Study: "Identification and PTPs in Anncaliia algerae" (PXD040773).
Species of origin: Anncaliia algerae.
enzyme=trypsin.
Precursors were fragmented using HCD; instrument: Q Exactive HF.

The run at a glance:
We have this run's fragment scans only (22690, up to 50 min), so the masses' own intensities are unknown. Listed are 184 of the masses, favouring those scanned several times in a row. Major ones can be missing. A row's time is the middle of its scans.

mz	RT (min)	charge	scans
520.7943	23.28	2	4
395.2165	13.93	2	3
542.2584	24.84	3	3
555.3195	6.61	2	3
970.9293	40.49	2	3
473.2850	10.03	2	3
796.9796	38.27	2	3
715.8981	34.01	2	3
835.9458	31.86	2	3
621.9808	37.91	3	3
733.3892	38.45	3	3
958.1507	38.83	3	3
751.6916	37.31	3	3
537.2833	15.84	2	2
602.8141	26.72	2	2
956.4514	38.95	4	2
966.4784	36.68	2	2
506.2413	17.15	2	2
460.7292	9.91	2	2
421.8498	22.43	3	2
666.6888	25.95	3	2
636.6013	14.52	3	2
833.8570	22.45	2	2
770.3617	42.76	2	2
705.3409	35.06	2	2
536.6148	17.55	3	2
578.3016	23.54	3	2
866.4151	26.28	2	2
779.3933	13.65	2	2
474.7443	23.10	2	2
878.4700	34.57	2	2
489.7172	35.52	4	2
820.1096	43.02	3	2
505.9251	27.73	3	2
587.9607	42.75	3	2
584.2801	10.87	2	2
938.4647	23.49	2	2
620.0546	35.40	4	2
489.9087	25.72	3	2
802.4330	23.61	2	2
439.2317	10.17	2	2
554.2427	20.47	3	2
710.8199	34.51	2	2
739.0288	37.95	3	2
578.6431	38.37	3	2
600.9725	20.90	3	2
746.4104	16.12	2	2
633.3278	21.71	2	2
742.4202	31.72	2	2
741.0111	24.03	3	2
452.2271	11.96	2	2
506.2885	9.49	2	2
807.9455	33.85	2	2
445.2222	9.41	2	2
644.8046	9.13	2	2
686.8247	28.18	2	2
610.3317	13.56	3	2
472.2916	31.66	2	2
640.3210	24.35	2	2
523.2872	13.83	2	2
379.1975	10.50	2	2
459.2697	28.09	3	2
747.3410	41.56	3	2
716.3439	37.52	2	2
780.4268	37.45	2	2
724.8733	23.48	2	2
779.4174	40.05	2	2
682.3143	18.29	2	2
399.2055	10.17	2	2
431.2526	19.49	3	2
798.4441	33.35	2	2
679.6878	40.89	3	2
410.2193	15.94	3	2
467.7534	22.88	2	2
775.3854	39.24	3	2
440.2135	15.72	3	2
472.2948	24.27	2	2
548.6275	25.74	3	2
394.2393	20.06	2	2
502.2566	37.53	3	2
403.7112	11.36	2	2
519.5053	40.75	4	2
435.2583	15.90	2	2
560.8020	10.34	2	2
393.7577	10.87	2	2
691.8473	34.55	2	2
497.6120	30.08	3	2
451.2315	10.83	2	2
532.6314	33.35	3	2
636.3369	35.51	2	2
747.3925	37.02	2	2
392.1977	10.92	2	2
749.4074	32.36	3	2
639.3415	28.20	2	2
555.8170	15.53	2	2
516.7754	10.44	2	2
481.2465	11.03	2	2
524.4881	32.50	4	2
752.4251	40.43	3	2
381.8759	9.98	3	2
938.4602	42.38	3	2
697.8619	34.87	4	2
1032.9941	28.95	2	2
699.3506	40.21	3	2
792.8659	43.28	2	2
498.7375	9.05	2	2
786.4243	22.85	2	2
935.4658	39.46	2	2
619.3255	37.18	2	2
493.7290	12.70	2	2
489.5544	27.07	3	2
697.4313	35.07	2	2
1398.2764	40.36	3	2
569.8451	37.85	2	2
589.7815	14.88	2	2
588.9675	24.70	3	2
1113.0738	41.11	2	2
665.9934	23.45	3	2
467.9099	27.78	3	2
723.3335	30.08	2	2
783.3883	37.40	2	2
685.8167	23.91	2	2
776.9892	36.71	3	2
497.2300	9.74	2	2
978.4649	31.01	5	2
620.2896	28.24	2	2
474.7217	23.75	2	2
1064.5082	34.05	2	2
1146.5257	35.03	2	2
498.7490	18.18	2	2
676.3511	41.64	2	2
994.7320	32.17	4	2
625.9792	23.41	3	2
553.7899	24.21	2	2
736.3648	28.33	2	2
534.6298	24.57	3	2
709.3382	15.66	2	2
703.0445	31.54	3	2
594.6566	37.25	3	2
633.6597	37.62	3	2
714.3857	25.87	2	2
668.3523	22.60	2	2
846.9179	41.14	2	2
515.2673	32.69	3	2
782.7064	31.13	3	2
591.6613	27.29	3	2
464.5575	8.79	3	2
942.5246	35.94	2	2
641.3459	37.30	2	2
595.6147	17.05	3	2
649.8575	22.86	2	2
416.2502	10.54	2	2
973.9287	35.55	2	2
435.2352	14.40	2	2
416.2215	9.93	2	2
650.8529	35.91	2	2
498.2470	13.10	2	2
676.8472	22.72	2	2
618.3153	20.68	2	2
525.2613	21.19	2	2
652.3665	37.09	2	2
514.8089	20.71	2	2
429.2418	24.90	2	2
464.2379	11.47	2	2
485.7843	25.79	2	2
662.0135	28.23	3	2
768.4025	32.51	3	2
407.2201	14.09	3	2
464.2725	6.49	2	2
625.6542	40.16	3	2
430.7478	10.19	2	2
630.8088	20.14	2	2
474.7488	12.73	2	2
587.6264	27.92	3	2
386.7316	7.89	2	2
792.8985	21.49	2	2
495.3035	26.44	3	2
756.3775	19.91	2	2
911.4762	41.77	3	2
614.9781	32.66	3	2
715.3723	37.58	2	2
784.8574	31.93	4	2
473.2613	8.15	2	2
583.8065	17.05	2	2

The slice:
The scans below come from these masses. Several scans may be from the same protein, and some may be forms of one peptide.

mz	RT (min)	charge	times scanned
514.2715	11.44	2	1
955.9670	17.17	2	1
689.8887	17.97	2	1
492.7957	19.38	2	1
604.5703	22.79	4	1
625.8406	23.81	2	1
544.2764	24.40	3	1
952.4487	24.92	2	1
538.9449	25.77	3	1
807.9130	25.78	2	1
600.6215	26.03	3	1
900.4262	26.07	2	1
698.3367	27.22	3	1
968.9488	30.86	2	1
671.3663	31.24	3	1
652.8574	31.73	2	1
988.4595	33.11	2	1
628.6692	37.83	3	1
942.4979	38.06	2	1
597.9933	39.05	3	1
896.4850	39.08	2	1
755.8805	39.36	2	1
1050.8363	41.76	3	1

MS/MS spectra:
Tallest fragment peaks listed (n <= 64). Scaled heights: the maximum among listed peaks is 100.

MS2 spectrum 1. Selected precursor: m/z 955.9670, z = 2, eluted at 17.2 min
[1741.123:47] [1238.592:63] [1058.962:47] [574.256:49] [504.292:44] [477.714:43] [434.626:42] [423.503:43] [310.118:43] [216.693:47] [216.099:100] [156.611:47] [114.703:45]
Explained peaks: {"216.10": "b2", "1238.59": "y10", "574.26": "b5"}
Suggested sequence: SQLNMVYTDKNNNELK
How sure: possible

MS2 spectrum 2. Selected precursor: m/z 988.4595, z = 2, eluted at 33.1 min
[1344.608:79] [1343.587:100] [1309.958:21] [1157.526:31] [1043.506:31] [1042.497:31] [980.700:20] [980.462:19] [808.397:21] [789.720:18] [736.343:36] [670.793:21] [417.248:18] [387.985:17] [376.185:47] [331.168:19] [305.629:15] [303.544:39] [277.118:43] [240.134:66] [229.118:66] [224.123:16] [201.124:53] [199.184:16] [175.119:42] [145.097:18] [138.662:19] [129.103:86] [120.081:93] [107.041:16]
Explained peaks: {"1343.59": "y11", "120.08": "imm. F", "229.12": "b2", "201.12": "a2", "376.19": "b3", "277.12": "internal FE", "175.12": "y1", "736.34": "y12 2+", "1043.51": "y8 isotope", "1042.50": "y8", "1157.53": "y9", "808.40": "y6", "417.25": "y3"}
Suggested sequence: DLFEKGEDSFNNYLER
How sure: confident

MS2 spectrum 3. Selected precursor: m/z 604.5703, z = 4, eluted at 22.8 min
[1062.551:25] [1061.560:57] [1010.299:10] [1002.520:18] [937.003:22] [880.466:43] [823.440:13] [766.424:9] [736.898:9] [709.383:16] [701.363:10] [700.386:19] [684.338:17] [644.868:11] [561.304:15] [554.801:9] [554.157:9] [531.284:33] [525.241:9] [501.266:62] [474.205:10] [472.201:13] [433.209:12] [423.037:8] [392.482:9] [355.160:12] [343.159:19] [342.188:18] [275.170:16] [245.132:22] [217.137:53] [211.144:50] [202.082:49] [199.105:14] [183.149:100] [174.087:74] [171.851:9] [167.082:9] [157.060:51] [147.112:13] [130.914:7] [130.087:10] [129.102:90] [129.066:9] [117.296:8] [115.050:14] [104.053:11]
Explained peaks: {"183.15": "internal PI-CO", "129.10": "y1-H2O", "174.09": "a2", "501.27": "y4", "1061.56": "y9", "217.14": "internal IM-CO", "211.14": "internal PI", "202.08": "b2", "880.47": "y15 2+", "531.28": "y9 2+", "1062.55": "b19-NH3 2+", "245.13": "internal IM", "937.00": "y16 2+", "700.39": "y6", "343.16": "internal IND", "1002.52": "y17 2+", "342.19": "y6-NH3 2+", "684.34": "internal PIMIND", "275.17": "y2", "709.38": "y12 2+", "561.30": "internal PTYAK", "199.11": "internal PT", "823.44": "y14 2+", "472.20": "internal NDLE", "147.11": "y1", "433.21": "internal PTYA", "355.16": "internal PEQ", "644.87": "y11 2+", "104.05": "imm. M", "130.09": "y1-NH3", "525.24": "b5-H2O"}
Suggested sequence: NSPIMINDLEVKPTYAKPEQK
How sure: confident

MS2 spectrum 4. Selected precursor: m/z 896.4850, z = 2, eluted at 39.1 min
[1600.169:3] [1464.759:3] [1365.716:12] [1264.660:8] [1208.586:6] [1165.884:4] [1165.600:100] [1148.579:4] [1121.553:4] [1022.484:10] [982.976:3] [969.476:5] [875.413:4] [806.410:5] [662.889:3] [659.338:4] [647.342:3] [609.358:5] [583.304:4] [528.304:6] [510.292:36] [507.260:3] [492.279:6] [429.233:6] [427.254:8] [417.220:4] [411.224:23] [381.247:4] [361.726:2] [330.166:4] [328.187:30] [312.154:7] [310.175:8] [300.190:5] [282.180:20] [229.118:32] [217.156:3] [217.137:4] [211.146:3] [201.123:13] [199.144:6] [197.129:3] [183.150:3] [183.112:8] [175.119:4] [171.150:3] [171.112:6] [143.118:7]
Explained peaks: {"1165.60": "y9", "510.29": "b5-H2O", "229.12": "b2", "328.19": "b3", "201.12": "a2", "1365.72": "y11", "310.18": "b3-H2O", "427.25": "b4", "1264.66": "y10", "528.30": "b5", "199.14": "internal VV", "969.48": "y7", "609.36": "b6-H2O", "806.41": "y6", "300.19": "a3", "417.22": "y3", "583.30": "y9 2+", "1148.58": "y9-NH3", "175.12": "y1", "659.34": "y5", "507.26": "internal PVYF", "197.13": "internal VP", "171.15": "internal VV-CO"}
Suggested sequence: EVVVTVPVYFLENQR
How sure: confident

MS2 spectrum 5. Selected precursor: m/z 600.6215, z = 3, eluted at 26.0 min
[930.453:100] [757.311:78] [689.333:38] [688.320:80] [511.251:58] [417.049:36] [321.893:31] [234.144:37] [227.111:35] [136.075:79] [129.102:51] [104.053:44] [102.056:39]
Explained peaks: {"930.45": "b8", "688.32": "b6", "136.08": "imm. Y", "757.31": "y6", "511.25": "y4", "129.10": "y1-H2O", "104.05": "imm. M", "102.06": "imm. E", "234.14": "y2"}
Suggested sequence: SSLREDIELMDYNSK
How sure: probable

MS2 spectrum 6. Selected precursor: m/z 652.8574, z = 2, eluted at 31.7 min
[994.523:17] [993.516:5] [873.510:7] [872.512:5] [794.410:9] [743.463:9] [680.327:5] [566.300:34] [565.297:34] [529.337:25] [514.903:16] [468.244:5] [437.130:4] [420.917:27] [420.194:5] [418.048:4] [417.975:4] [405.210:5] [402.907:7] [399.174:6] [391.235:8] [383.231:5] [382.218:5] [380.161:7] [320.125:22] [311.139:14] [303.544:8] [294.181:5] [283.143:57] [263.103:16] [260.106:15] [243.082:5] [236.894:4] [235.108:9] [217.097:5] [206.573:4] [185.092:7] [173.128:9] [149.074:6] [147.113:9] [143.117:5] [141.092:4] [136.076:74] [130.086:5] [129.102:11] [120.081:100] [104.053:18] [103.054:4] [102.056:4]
Explained peaks: {"120.08": "imm. F", "529.34": "y5", "320.13": "b3", "263.10": "b2", "129.10": "y1-H2O", "147.11": "y1", "743.46": "y7", "235.11": "a2", "130.09": "y1-NH3", "383.23": "internal PSVV", "872.51": "y8", "102.06": "imm. E"}
Suggested sequence: FDGLETIPSVVK
How sure: confident

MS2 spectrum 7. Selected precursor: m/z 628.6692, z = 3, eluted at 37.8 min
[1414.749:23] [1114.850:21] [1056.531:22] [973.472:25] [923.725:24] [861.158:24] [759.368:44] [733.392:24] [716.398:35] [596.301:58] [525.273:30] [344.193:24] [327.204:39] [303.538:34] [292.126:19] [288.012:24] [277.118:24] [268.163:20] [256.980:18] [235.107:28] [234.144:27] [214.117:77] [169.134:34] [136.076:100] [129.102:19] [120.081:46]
Explained peaks: {"136.08": "imm. Y", "214.12": "b2", "596.30": "y5", "120.08": "imm. F", "759.37": "y6", "327.20": "b3", "716.40": "b6", "525.27": "y4", "235.11": "internal AY", "234.14": "y2", "277.12": "internal FE", "344.19": "y3-H2O", "268.16": "internal PVA", "129.10": "y1-H2O"}
Suggested sequence: VNLLFEPVAAAYAYQSK
How sure: probable

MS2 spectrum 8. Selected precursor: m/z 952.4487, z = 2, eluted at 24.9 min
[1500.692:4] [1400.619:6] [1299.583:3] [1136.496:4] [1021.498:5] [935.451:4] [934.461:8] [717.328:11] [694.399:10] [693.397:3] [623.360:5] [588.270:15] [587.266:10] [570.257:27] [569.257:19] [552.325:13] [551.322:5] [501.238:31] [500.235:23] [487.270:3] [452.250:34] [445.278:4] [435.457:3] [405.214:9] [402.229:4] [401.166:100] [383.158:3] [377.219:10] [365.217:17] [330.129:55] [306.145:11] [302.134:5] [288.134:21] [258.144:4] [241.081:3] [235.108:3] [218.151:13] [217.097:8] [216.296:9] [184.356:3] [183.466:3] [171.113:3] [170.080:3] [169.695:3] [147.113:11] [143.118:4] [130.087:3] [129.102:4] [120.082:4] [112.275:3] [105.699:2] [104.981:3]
Explained peaks: {"288.13": "b3-H2O", "306.15": "b3", "147.11": "y1", "377.22": "a4", "405.21": "b4", "217.10": "b2-H2O", "1400.62": "y13", "129.10": "y1-H2O", "120.08": "imm. F", "445.28": "y4", "1299.58": "y12", "235.11": "b2", "130.09": "y1-NH3"}
Suggested sequence: FSAVVTYDSSESADNAIK
How sure: confident

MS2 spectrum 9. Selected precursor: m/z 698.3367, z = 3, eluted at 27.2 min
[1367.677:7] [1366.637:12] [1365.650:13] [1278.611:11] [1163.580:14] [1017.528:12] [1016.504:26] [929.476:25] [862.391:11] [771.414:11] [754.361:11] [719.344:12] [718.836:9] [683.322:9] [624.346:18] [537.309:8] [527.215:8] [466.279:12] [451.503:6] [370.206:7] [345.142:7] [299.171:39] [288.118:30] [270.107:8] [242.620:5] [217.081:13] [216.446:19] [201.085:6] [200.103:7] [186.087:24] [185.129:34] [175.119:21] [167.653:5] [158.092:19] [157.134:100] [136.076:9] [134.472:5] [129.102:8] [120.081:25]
Explained peaks: {"157.13": "a2", "299.17": "b3", "185.13": "b2", "288.12": "internal ASE", "1016.50": "y9", "929.48": "y8", "120.08": "imm. F", "186.09": "internal NA", "175.12": "y1", "158.09": "y1-NH3", "624.35": "y5", "1163.58": "y10", "1365.65": "y12", "217.08": "internal SE", "466.28": "y3", "719.34": "y13 2+ isotope", "754.36": "y14 2+", "1278.61": "y11", "862.39": "y16 2+", "771.41": "y6", "718.84": "y13 2+", "683.32": "y12 2+", "136.08": "imm. Y", "270.11": "internal ASE-H2O", "537.31": "y4", "370.21": "b4", "345.14": "internal AASD", "201.09": "internal EA"}
Suggested sequence: AINASEAASDFSGTFSAYKR
How sure: confident

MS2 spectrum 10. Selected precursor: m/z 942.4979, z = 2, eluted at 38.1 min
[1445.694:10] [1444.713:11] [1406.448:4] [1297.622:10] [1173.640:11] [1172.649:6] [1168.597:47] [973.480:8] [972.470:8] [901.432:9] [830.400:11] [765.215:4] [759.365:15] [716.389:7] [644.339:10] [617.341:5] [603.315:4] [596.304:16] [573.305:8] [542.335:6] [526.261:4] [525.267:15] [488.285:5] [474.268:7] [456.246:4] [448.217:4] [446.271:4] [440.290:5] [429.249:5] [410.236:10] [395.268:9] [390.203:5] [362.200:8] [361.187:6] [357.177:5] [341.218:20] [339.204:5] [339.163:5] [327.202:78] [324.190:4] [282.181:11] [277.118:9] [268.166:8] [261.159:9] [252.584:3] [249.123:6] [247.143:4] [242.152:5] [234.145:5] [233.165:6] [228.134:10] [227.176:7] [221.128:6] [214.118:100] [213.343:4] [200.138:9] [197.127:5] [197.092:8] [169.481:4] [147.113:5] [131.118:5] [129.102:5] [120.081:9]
Same neutral mass as scan 7, in a different charge state and at about the same time. Shared peaks include scan 7's b2, b3, b6, y2, y4, y5 and y6.
Explained peaks: {"214.12": "b2", "327.20": "b3", "1168.60": "y11", "341.22": "internal NLL", "596.30": "y5", "525.27": "y4", "759.37": "y6", "830.40": "y7", "1444.71": "y13", "228.13": "internal NL", "410.24": "internal PVAAA", "1297.62": "y12", "200.14": "internal NL-CO", "901.43": "y8", "120.08": "imm. F", "277.12": "internal FE", "261.16": "internal LF", "268.17": "internal PVA", "197.09": "b2-NH3", "573.31": "internal PVAAAY", "362.20": "y3", "973.48": "y9 isotope", "972.47": "y9", "716.39": "b6", "227.18": "internal LL", "249.12": "internal FE-CO", "233.17": "internal LF-CO", "440.29": "b4", "234.15": "y2", "129.10": "y1-H2O", "488.29": "internal NLLF", "197.13": "internal PV", "147.11": "y1", "242.15": "internal VAA", "390.20": "internal LFE", "339.20": "internal PVAA"}
Suggested sequence: VNLLFEPVAAAYAYQSK
How sure: confident

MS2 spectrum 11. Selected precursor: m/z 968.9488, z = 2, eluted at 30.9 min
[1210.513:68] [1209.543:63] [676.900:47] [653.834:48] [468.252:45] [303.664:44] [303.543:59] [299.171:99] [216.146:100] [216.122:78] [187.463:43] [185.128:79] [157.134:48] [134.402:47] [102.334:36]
Compared with scan 9, the neutral mass is about 156.11 Da lighter. Shared peaks include scan 9's b2 and b3. Shifted by that mass: scan 9's y5 to 468.25 (y4 here), y12 to 1209.54 (y11 here).
Explained peaks: {"299.17": "b3", "185.13": "b2", "1209.54": "y11", "157.13": "a2", "468.25": "y4"}
Suggested sequence: AINASEAASDFSGTFSAYK
How sure: possible

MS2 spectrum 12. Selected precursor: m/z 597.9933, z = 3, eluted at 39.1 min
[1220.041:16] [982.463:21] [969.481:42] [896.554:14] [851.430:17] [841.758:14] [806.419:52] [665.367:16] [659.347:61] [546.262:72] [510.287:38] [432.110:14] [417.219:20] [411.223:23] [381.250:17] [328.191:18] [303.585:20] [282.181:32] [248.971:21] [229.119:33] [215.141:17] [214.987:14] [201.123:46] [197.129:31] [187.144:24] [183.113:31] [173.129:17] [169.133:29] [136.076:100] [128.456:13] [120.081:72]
The same neutral mass as scan 4, at another charge and at about the same time. The peaks in common include that scan's b2, b3, y3, y5, y6 and y7.
Explained peaks: {"136.08": "imm. Y", "120.08": "imm. F", "546.26": "y4", "659.35": "y5", "806.42": "y6", "201.12": "a2", "969.48": "y7", "510.29": "b5-H2O", "229.12": "b2", "197.13": "internal VP", "169.13": "internal VP-CO", "417.22": "y3", "328.19": "b3"}
Suggested sequence: EVVVTVPVYFLENQR
How sure: confident

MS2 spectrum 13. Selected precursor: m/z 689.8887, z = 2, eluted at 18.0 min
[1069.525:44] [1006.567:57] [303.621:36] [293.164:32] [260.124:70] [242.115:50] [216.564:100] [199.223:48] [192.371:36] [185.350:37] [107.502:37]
Explained peaks: {"260.12": "b3", "1006.57": "y10", "242.12": "b3-H2O"}
Suggested sequence: SATISAANIAGFKK
How sure: possible

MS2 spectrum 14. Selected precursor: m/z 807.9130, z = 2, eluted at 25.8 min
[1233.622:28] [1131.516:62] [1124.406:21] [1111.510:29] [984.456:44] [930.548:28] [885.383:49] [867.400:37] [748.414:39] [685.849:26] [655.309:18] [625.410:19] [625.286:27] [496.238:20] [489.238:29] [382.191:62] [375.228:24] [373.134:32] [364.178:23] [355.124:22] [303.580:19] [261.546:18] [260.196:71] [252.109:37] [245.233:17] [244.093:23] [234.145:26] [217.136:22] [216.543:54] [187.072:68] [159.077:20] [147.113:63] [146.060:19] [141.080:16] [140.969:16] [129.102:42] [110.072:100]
Explained peaks: {"110.07": "imm. H", "260.20": "y2", "147.11": "y1", "382.19": "b3", "129.10": "y1-H2O", "748.41": "y6", "867.40": "b7", "252.11": "internal HN", "489.24": "internal PIYD", "1233.62": "y10", "625.29": "b5", "685.85": "y11 2+", "375.23": "y3", "244.09": "internal NE", "364.18": "b3-H2O", "217.14": "a2", "496.24": "b4"}
Suggested sequence: MIHNELEPIYDLK
How sure: confident

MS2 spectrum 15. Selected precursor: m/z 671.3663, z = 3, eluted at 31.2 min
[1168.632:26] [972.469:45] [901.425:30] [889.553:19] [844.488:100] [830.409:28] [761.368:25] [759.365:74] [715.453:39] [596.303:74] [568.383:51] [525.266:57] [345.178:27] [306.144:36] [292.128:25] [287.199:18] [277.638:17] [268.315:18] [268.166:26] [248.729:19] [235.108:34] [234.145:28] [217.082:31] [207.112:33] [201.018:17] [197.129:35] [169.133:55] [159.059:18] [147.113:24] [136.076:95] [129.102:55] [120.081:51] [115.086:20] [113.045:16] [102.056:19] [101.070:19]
Against scan 7, this peptide measures about 128.09 Da heavier. The peaks in common include scan 7's y2, y4, y5 and y6. Shifted by that mass: that scan's b6 to 844.49 (b7 here).
Explained peaks: {"844.49": "b7", "136.08": "imm. Y", "759.37": "y6", "596.30": "y5", "525.27": "y4", "129.10": "y1-H2O", "169.13": "internal PV-CO", "568.38": "b5", "120.08": "imm. F", "972.47": "y9", "715.45": "b6", "306.14": "internal AAY", "197.13": "internal PV", "235.11": "internal AY", "207.11": "internal AY-CO", "901.43": "y8", "830.41": "y7", "234.15": "y2", "345.18": "y3-NH3", "268.17": "internal PVA", "292.13": "internal YQ", "147.11": "y1", "102.06": "imm. E", "101.07": "imm. Q"}
Suggested sequence: KVNLLFEPVAAAYAYQSK
How sure: confident

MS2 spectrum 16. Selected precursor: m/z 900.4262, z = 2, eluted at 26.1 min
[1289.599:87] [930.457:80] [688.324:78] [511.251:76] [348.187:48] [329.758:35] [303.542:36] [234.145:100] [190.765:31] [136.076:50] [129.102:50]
The same neutral mass as scan 5, in a different charge state and at about the same time. Shared peaks include scan 5's b6, b8, y2 and y4.
Explained peaks: {"234.15": "y2", "1289.60": "b11", "930.46": "b8", "688.32": "b6", "511.25": "y4", "129.10": "y1-H2O", "136.08": "imm. Y", "348.19": "y3"}
Suggested sequence: SSLREDIELMDYNSK
How sure: probable

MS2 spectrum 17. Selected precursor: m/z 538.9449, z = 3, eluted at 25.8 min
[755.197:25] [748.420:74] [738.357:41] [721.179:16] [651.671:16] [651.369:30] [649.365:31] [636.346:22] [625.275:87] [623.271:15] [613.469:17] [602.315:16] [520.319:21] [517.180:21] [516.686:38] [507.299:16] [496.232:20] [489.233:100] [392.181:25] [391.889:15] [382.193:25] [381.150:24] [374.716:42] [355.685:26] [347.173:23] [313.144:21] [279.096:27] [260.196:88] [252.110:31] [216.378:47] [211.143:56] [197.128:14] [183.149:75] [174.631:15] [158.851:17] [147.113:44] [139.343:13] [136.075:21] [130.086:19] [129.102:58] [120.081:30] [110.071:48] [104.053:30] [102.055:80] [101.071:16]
Same neutral mass as scan 14, in a different charge state and at about the same time. The peaks in common include scan 14's b3, b4, b5, y1, y2 and y6.
Explained peaks: {"489.23": "internal PIYD", "260.20": "y2", "625.28": "b5", "102.06": "imm. E", "748.42": "y6", "129.10": "y1-H2O", "110.07": "imm. H", "147.11": "y1", "374.72": "y6 2+", "738.36": "b6", "104.05": "imm. M", "651.37": "y5", "382.19": "b3", "392.18": "internal IYD", "381.15": "internal HNE", "136.08": "imm. Y", "313.14": "b5 2+", "496.23": "b4", "130.09": "y1-NH3", "602.32": "internal PIYDL"}
Suggested sequence: MIHNELEPIYDLK
How sure: confident

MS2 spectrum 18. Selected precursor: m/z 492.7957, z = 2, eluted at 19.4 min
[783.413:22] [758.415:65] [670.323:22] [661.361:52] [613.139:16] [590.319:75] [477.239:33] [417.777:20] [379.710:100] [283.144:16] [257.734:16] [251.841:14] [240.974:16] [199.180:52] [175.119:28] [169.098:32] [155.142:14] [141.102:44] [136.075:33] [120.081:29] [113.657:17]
Explained peaks: {"379.71": "y7 2+", "590.32": "y5", "758.42": "y7", "661.36": "y6", "199.18": "a2", "141.10": "internal PA-CO", "477.24": "y4", "169.10": "internal PA", "175.12": "y1"}
Suggested sequence: LLPALSNTR
How sure: confident

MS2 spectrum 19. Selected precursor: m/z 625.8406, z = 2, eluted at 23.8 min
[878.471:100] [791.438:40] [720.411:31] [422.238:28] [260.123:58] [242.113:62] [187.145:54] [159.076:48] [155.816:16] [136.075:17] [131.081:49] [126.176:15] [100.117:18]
Explained peaks: {"878.47": "y9", "242.11": "b3-H2O", "260.12": "b3", "131.08": "a2", "159.08": "b2", "791.44": "y8", "422.24": "y4"}
Suggested sequence: SATISAANIAGFK
How sure: confident

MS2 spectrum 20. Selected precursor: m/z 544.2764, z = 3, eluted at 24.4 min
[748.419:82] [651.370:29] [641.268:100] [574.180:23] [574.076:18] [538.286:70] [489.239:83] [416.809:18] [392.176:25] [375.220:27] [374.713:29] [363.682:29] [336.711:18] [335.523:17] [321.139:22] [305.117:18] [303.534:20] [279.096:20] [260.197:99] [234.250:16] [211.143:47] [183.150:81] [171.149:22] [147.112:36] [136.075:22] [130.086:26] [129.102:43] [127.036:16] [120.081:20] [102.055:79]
Relative to scan 17, the neutral mass is about 15.99 Da heavier. Recurring here: scan 17's y1, y2, y5, y6 and y6 2+. Moved by the same mass, divided by the ion's charge: scan 17's b5 to 641.27, b5 2+ to 321.14.
Explained peaks: {"641.27": "b5", "260.20": "y2", "748.42": "y6", "183.15": "internal PI-CO", "102.06": "imm. E", "538.29": "y4", "211.14": "internal PI", "129.10": "y1-H2O", "147.11": "y1", "374.71": "y6 2+", "651.37": "y5", "375.22": "y3", "130.09": "y1-NH3", "136.08": "imm. Y", "321.14": "b5 2+", "279.10": "internal YD"}
Suggested sequence: M[Oxidation]IHNELEPIYDLK
How sure: confident

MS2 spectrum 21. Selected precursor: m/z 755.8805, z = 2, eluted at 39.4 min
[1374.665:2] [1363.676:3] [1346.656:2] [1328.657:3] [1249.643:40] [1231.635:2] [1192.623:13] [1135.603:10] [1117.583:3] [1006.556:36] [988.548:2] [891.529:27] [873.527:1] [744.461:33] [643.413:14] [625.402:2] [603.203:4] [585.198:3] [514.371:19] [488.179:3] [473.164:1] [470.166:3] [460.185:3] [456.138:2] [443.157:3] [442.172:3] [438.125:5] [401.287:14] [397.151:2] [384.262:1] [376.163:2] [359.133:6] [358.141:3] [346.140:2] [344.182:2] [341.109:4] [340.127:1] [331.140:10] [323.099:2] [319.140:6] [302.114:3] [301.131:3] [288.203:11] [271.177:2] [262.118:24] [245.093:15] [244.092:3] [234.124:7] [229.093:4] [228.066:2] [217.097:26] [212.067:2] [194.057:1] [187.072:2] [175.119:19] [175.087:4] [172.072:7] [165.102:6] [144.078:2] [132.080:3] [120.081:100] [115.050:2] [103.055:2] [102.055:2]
Explained peaks: {"120.08": "imm. F", "1249.64": "y11", "1006.56": "y8", "744.46": "y6", "891.53": "y7", "262.12": "b2", "514.37": "y4", "175.12": "y1", "245.09": "b2-NH3", "643.41": "y5", "401.29": "y3", "1192.62": "y10", "288.20": "y2", "1135.60": "y9", "234.12": "a2", "172.07": "internal NG", "359.13": "b4-NH3", "319.14": "b3", "229.09": "internal NGG", "603.20": "b6-NH3", "302.11": "b3-NH3", "1363.68": "y12", "488.18": "b5-NH3", "301.13": "b3-H2O", "1117.58": "y9-H2O", "244.09": "internal GGE", "1346.66": "y12-NH3", "102.06": "imm. E", "988.55": "y8-H2O", "115.05": "internal GG", "187.07": "internal GE", "271.18": "y2-NH3", "1231.64": "y11-H2O", "625.40": "y5-H2O", "344.18": "internal TEL", "144.08": "internal NG-CO", "376.16": "b4", "873.53": "y7-H2O", "384.26": "y3-NH3"}
Suggested sequence: FNGGEDFTELLLR
How sure: confident

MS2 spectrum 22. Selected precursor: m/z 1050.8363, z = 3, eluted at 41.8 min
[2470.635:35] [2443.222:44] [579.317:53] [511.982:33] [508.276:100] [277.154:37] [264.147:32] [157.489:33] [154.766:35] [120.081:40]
Explained peaks: {"508.28": "y4", "579.32": "y5", "120.08": "imm. F", "277.15": "b2"}
Suggested sequence: YIVYDHGGGTLDVSAFEFGDSVLEAPYTK
How sure: possible

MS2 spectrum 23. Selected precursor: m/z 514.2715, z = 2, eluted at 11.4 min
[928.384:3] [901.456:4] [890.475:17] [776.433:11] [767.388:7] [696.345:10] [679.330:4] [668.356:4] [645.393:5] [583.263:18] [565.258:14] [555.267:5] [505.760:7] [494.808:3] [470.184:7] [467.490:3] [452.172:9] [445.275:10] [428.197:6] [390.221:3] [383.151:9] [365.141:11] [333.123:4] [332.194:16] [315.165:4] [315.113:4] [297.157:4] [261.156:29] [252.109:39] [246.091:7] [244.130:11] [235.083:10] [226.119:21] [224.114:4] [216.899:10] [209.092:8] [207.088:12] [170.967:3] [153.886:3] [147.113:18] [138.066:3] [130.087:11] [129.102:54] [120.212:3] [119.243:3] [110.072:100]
Explained peaks: {"110.07": "imm. H", "129.10": "y1-H2O", "252.11": "b2", "261.16": "y2", "583.26": "b5", "147.11": "y1", "890.48": "y8", "332.19": "y3", "565.26": "b5-H2O", "244.13": "y2-NH3", "365.14": "b3-H2O", "776.43": "y7", "130.09": "y1-NH3", "696.35": "b6", "235.08": "b2-NH3", "445.28": "y4", "452.17": "b4-H2O", "383.15": "b3", "767.39": "b7", "505.76": "precursor-NH3 2+", "246.09": "internal NM", "470.18": "b4", "555.27": "a5", "645.39": "y6", "224.11": "a2", "679.33": "b6-NH3", "333.12": "internal NMS", "315.17": "y3-NH3", "668.36": "a6", "315.11": "internal NMS-H2O"}
Suggested sequence: HNMSILANK
How sure: confident

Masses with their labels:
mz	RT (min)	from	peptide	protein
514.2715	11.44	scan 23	HNMSILANK	Chaperone DnaK (A0A059EWH9)
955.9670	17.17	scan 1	SQLNMVYTDKNNNELK (uncertain)	Chaperone DnaK (A0A059EWH9), if the peptide is right
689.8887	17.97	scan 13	SATISAANIAGFKK (uncertain)	Chaperone DnaK (A0A059EWH9), if the peptide is right
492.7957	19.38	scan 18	LLPALSNTR	RRM domain-containing protein (A0A059EZA8)
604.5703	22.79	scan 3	NSPIMINDLEVKPTYAKPEQK	RRM domain-containing protein (A0A059EZA8)
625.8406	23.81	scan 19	SATISAANIAGFK	Chaperone DnaK (A0A059EWH9)
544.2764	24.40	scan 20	M[Oxidation]IHNELEPIYDLK	Chaperone DnaK (A0A059EWH9)
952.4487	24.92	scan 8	FSAVVTYDSSESADNAIK	RRM domain-containing protein (A0A059EZA8)
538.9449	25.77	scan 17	MIHNELEPIYDLK	Chaperone DnaK (A0A059EWH9)
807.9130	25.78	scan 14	MIHNELEPIYDLK	Chaperone DnaK (A0A059EWH9)
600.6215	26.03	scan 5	SSLREDIELMDYNSK	Chaperone DnaK (A0A059EWH9)
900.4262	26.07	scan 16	SSLREDIELMDYNSK	Chaperone DnaK (A0A059EWH9)
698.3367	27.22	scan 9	AINASEAASDFSGTFSAYKR	Chaperone DnaK (A0A059EWH9)
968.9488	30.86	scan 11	AINASEAASDFSGTFSAYK (uncertain)	Chaperone DnaK (A0A059EWH9), if the peptide is right
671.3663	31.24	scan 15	KVNLLFEPVAAAYAYQSK	Chaperone DnaK (A0A059EWH9)
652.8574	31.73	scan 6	FDGLETIPSVVK	Chaperone DnaK (A0A059EWH9)
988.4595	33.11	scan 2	DLFEKGEDSFNNYLER	Chaperone DnaK (A0A059EWH9)
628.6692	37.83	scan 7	VNLLFEPVAAAYAYQSK	Chaperone DnaK (A0A059EWH9)
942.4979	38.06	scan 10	VNLLFEPVAAAYAYQSK	Chaperone DnaK (A0A059EWH9)
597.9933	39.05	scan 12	EVVVTVPVYFLENQR	Chaperone DnaK (A0A059EWH9)
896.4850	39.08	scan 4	EVVVTVPVYFLENQR	Chaperone DnaK (A0A059EWH9)
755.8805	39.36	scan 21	FNGGEDFTELLLR	Chaperone DnaK (A0A059EWH9)
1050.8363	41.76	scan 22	YIVYDHGGGTLDVSAFEFGDSVLEAPYTK (uncertain)	Chaperone DnaK (A0A059EWH9), if the peptide is right

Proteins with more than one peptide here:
- Scans 2, 4, 5, 6, 7, 9, 10, 12, 14, 15, 16, 17, 19, 20, 21 and 23: 11 peptides of Chaperone DnaK (H312_03534, A0A059EWH9). These scans cover residues 49-60, 76-95, 100-114, 156-214, 257-278 and 354-369 of its 662 residues. Scans 1, 11, 13 and 22 may belong here too.
- Scans 3, 8 and 18: 3 peptides of RRM domain-containing protein (H312_02562, A0A059EZA8). These scans cover residues 24-62 and 145-153 of its 165 residues.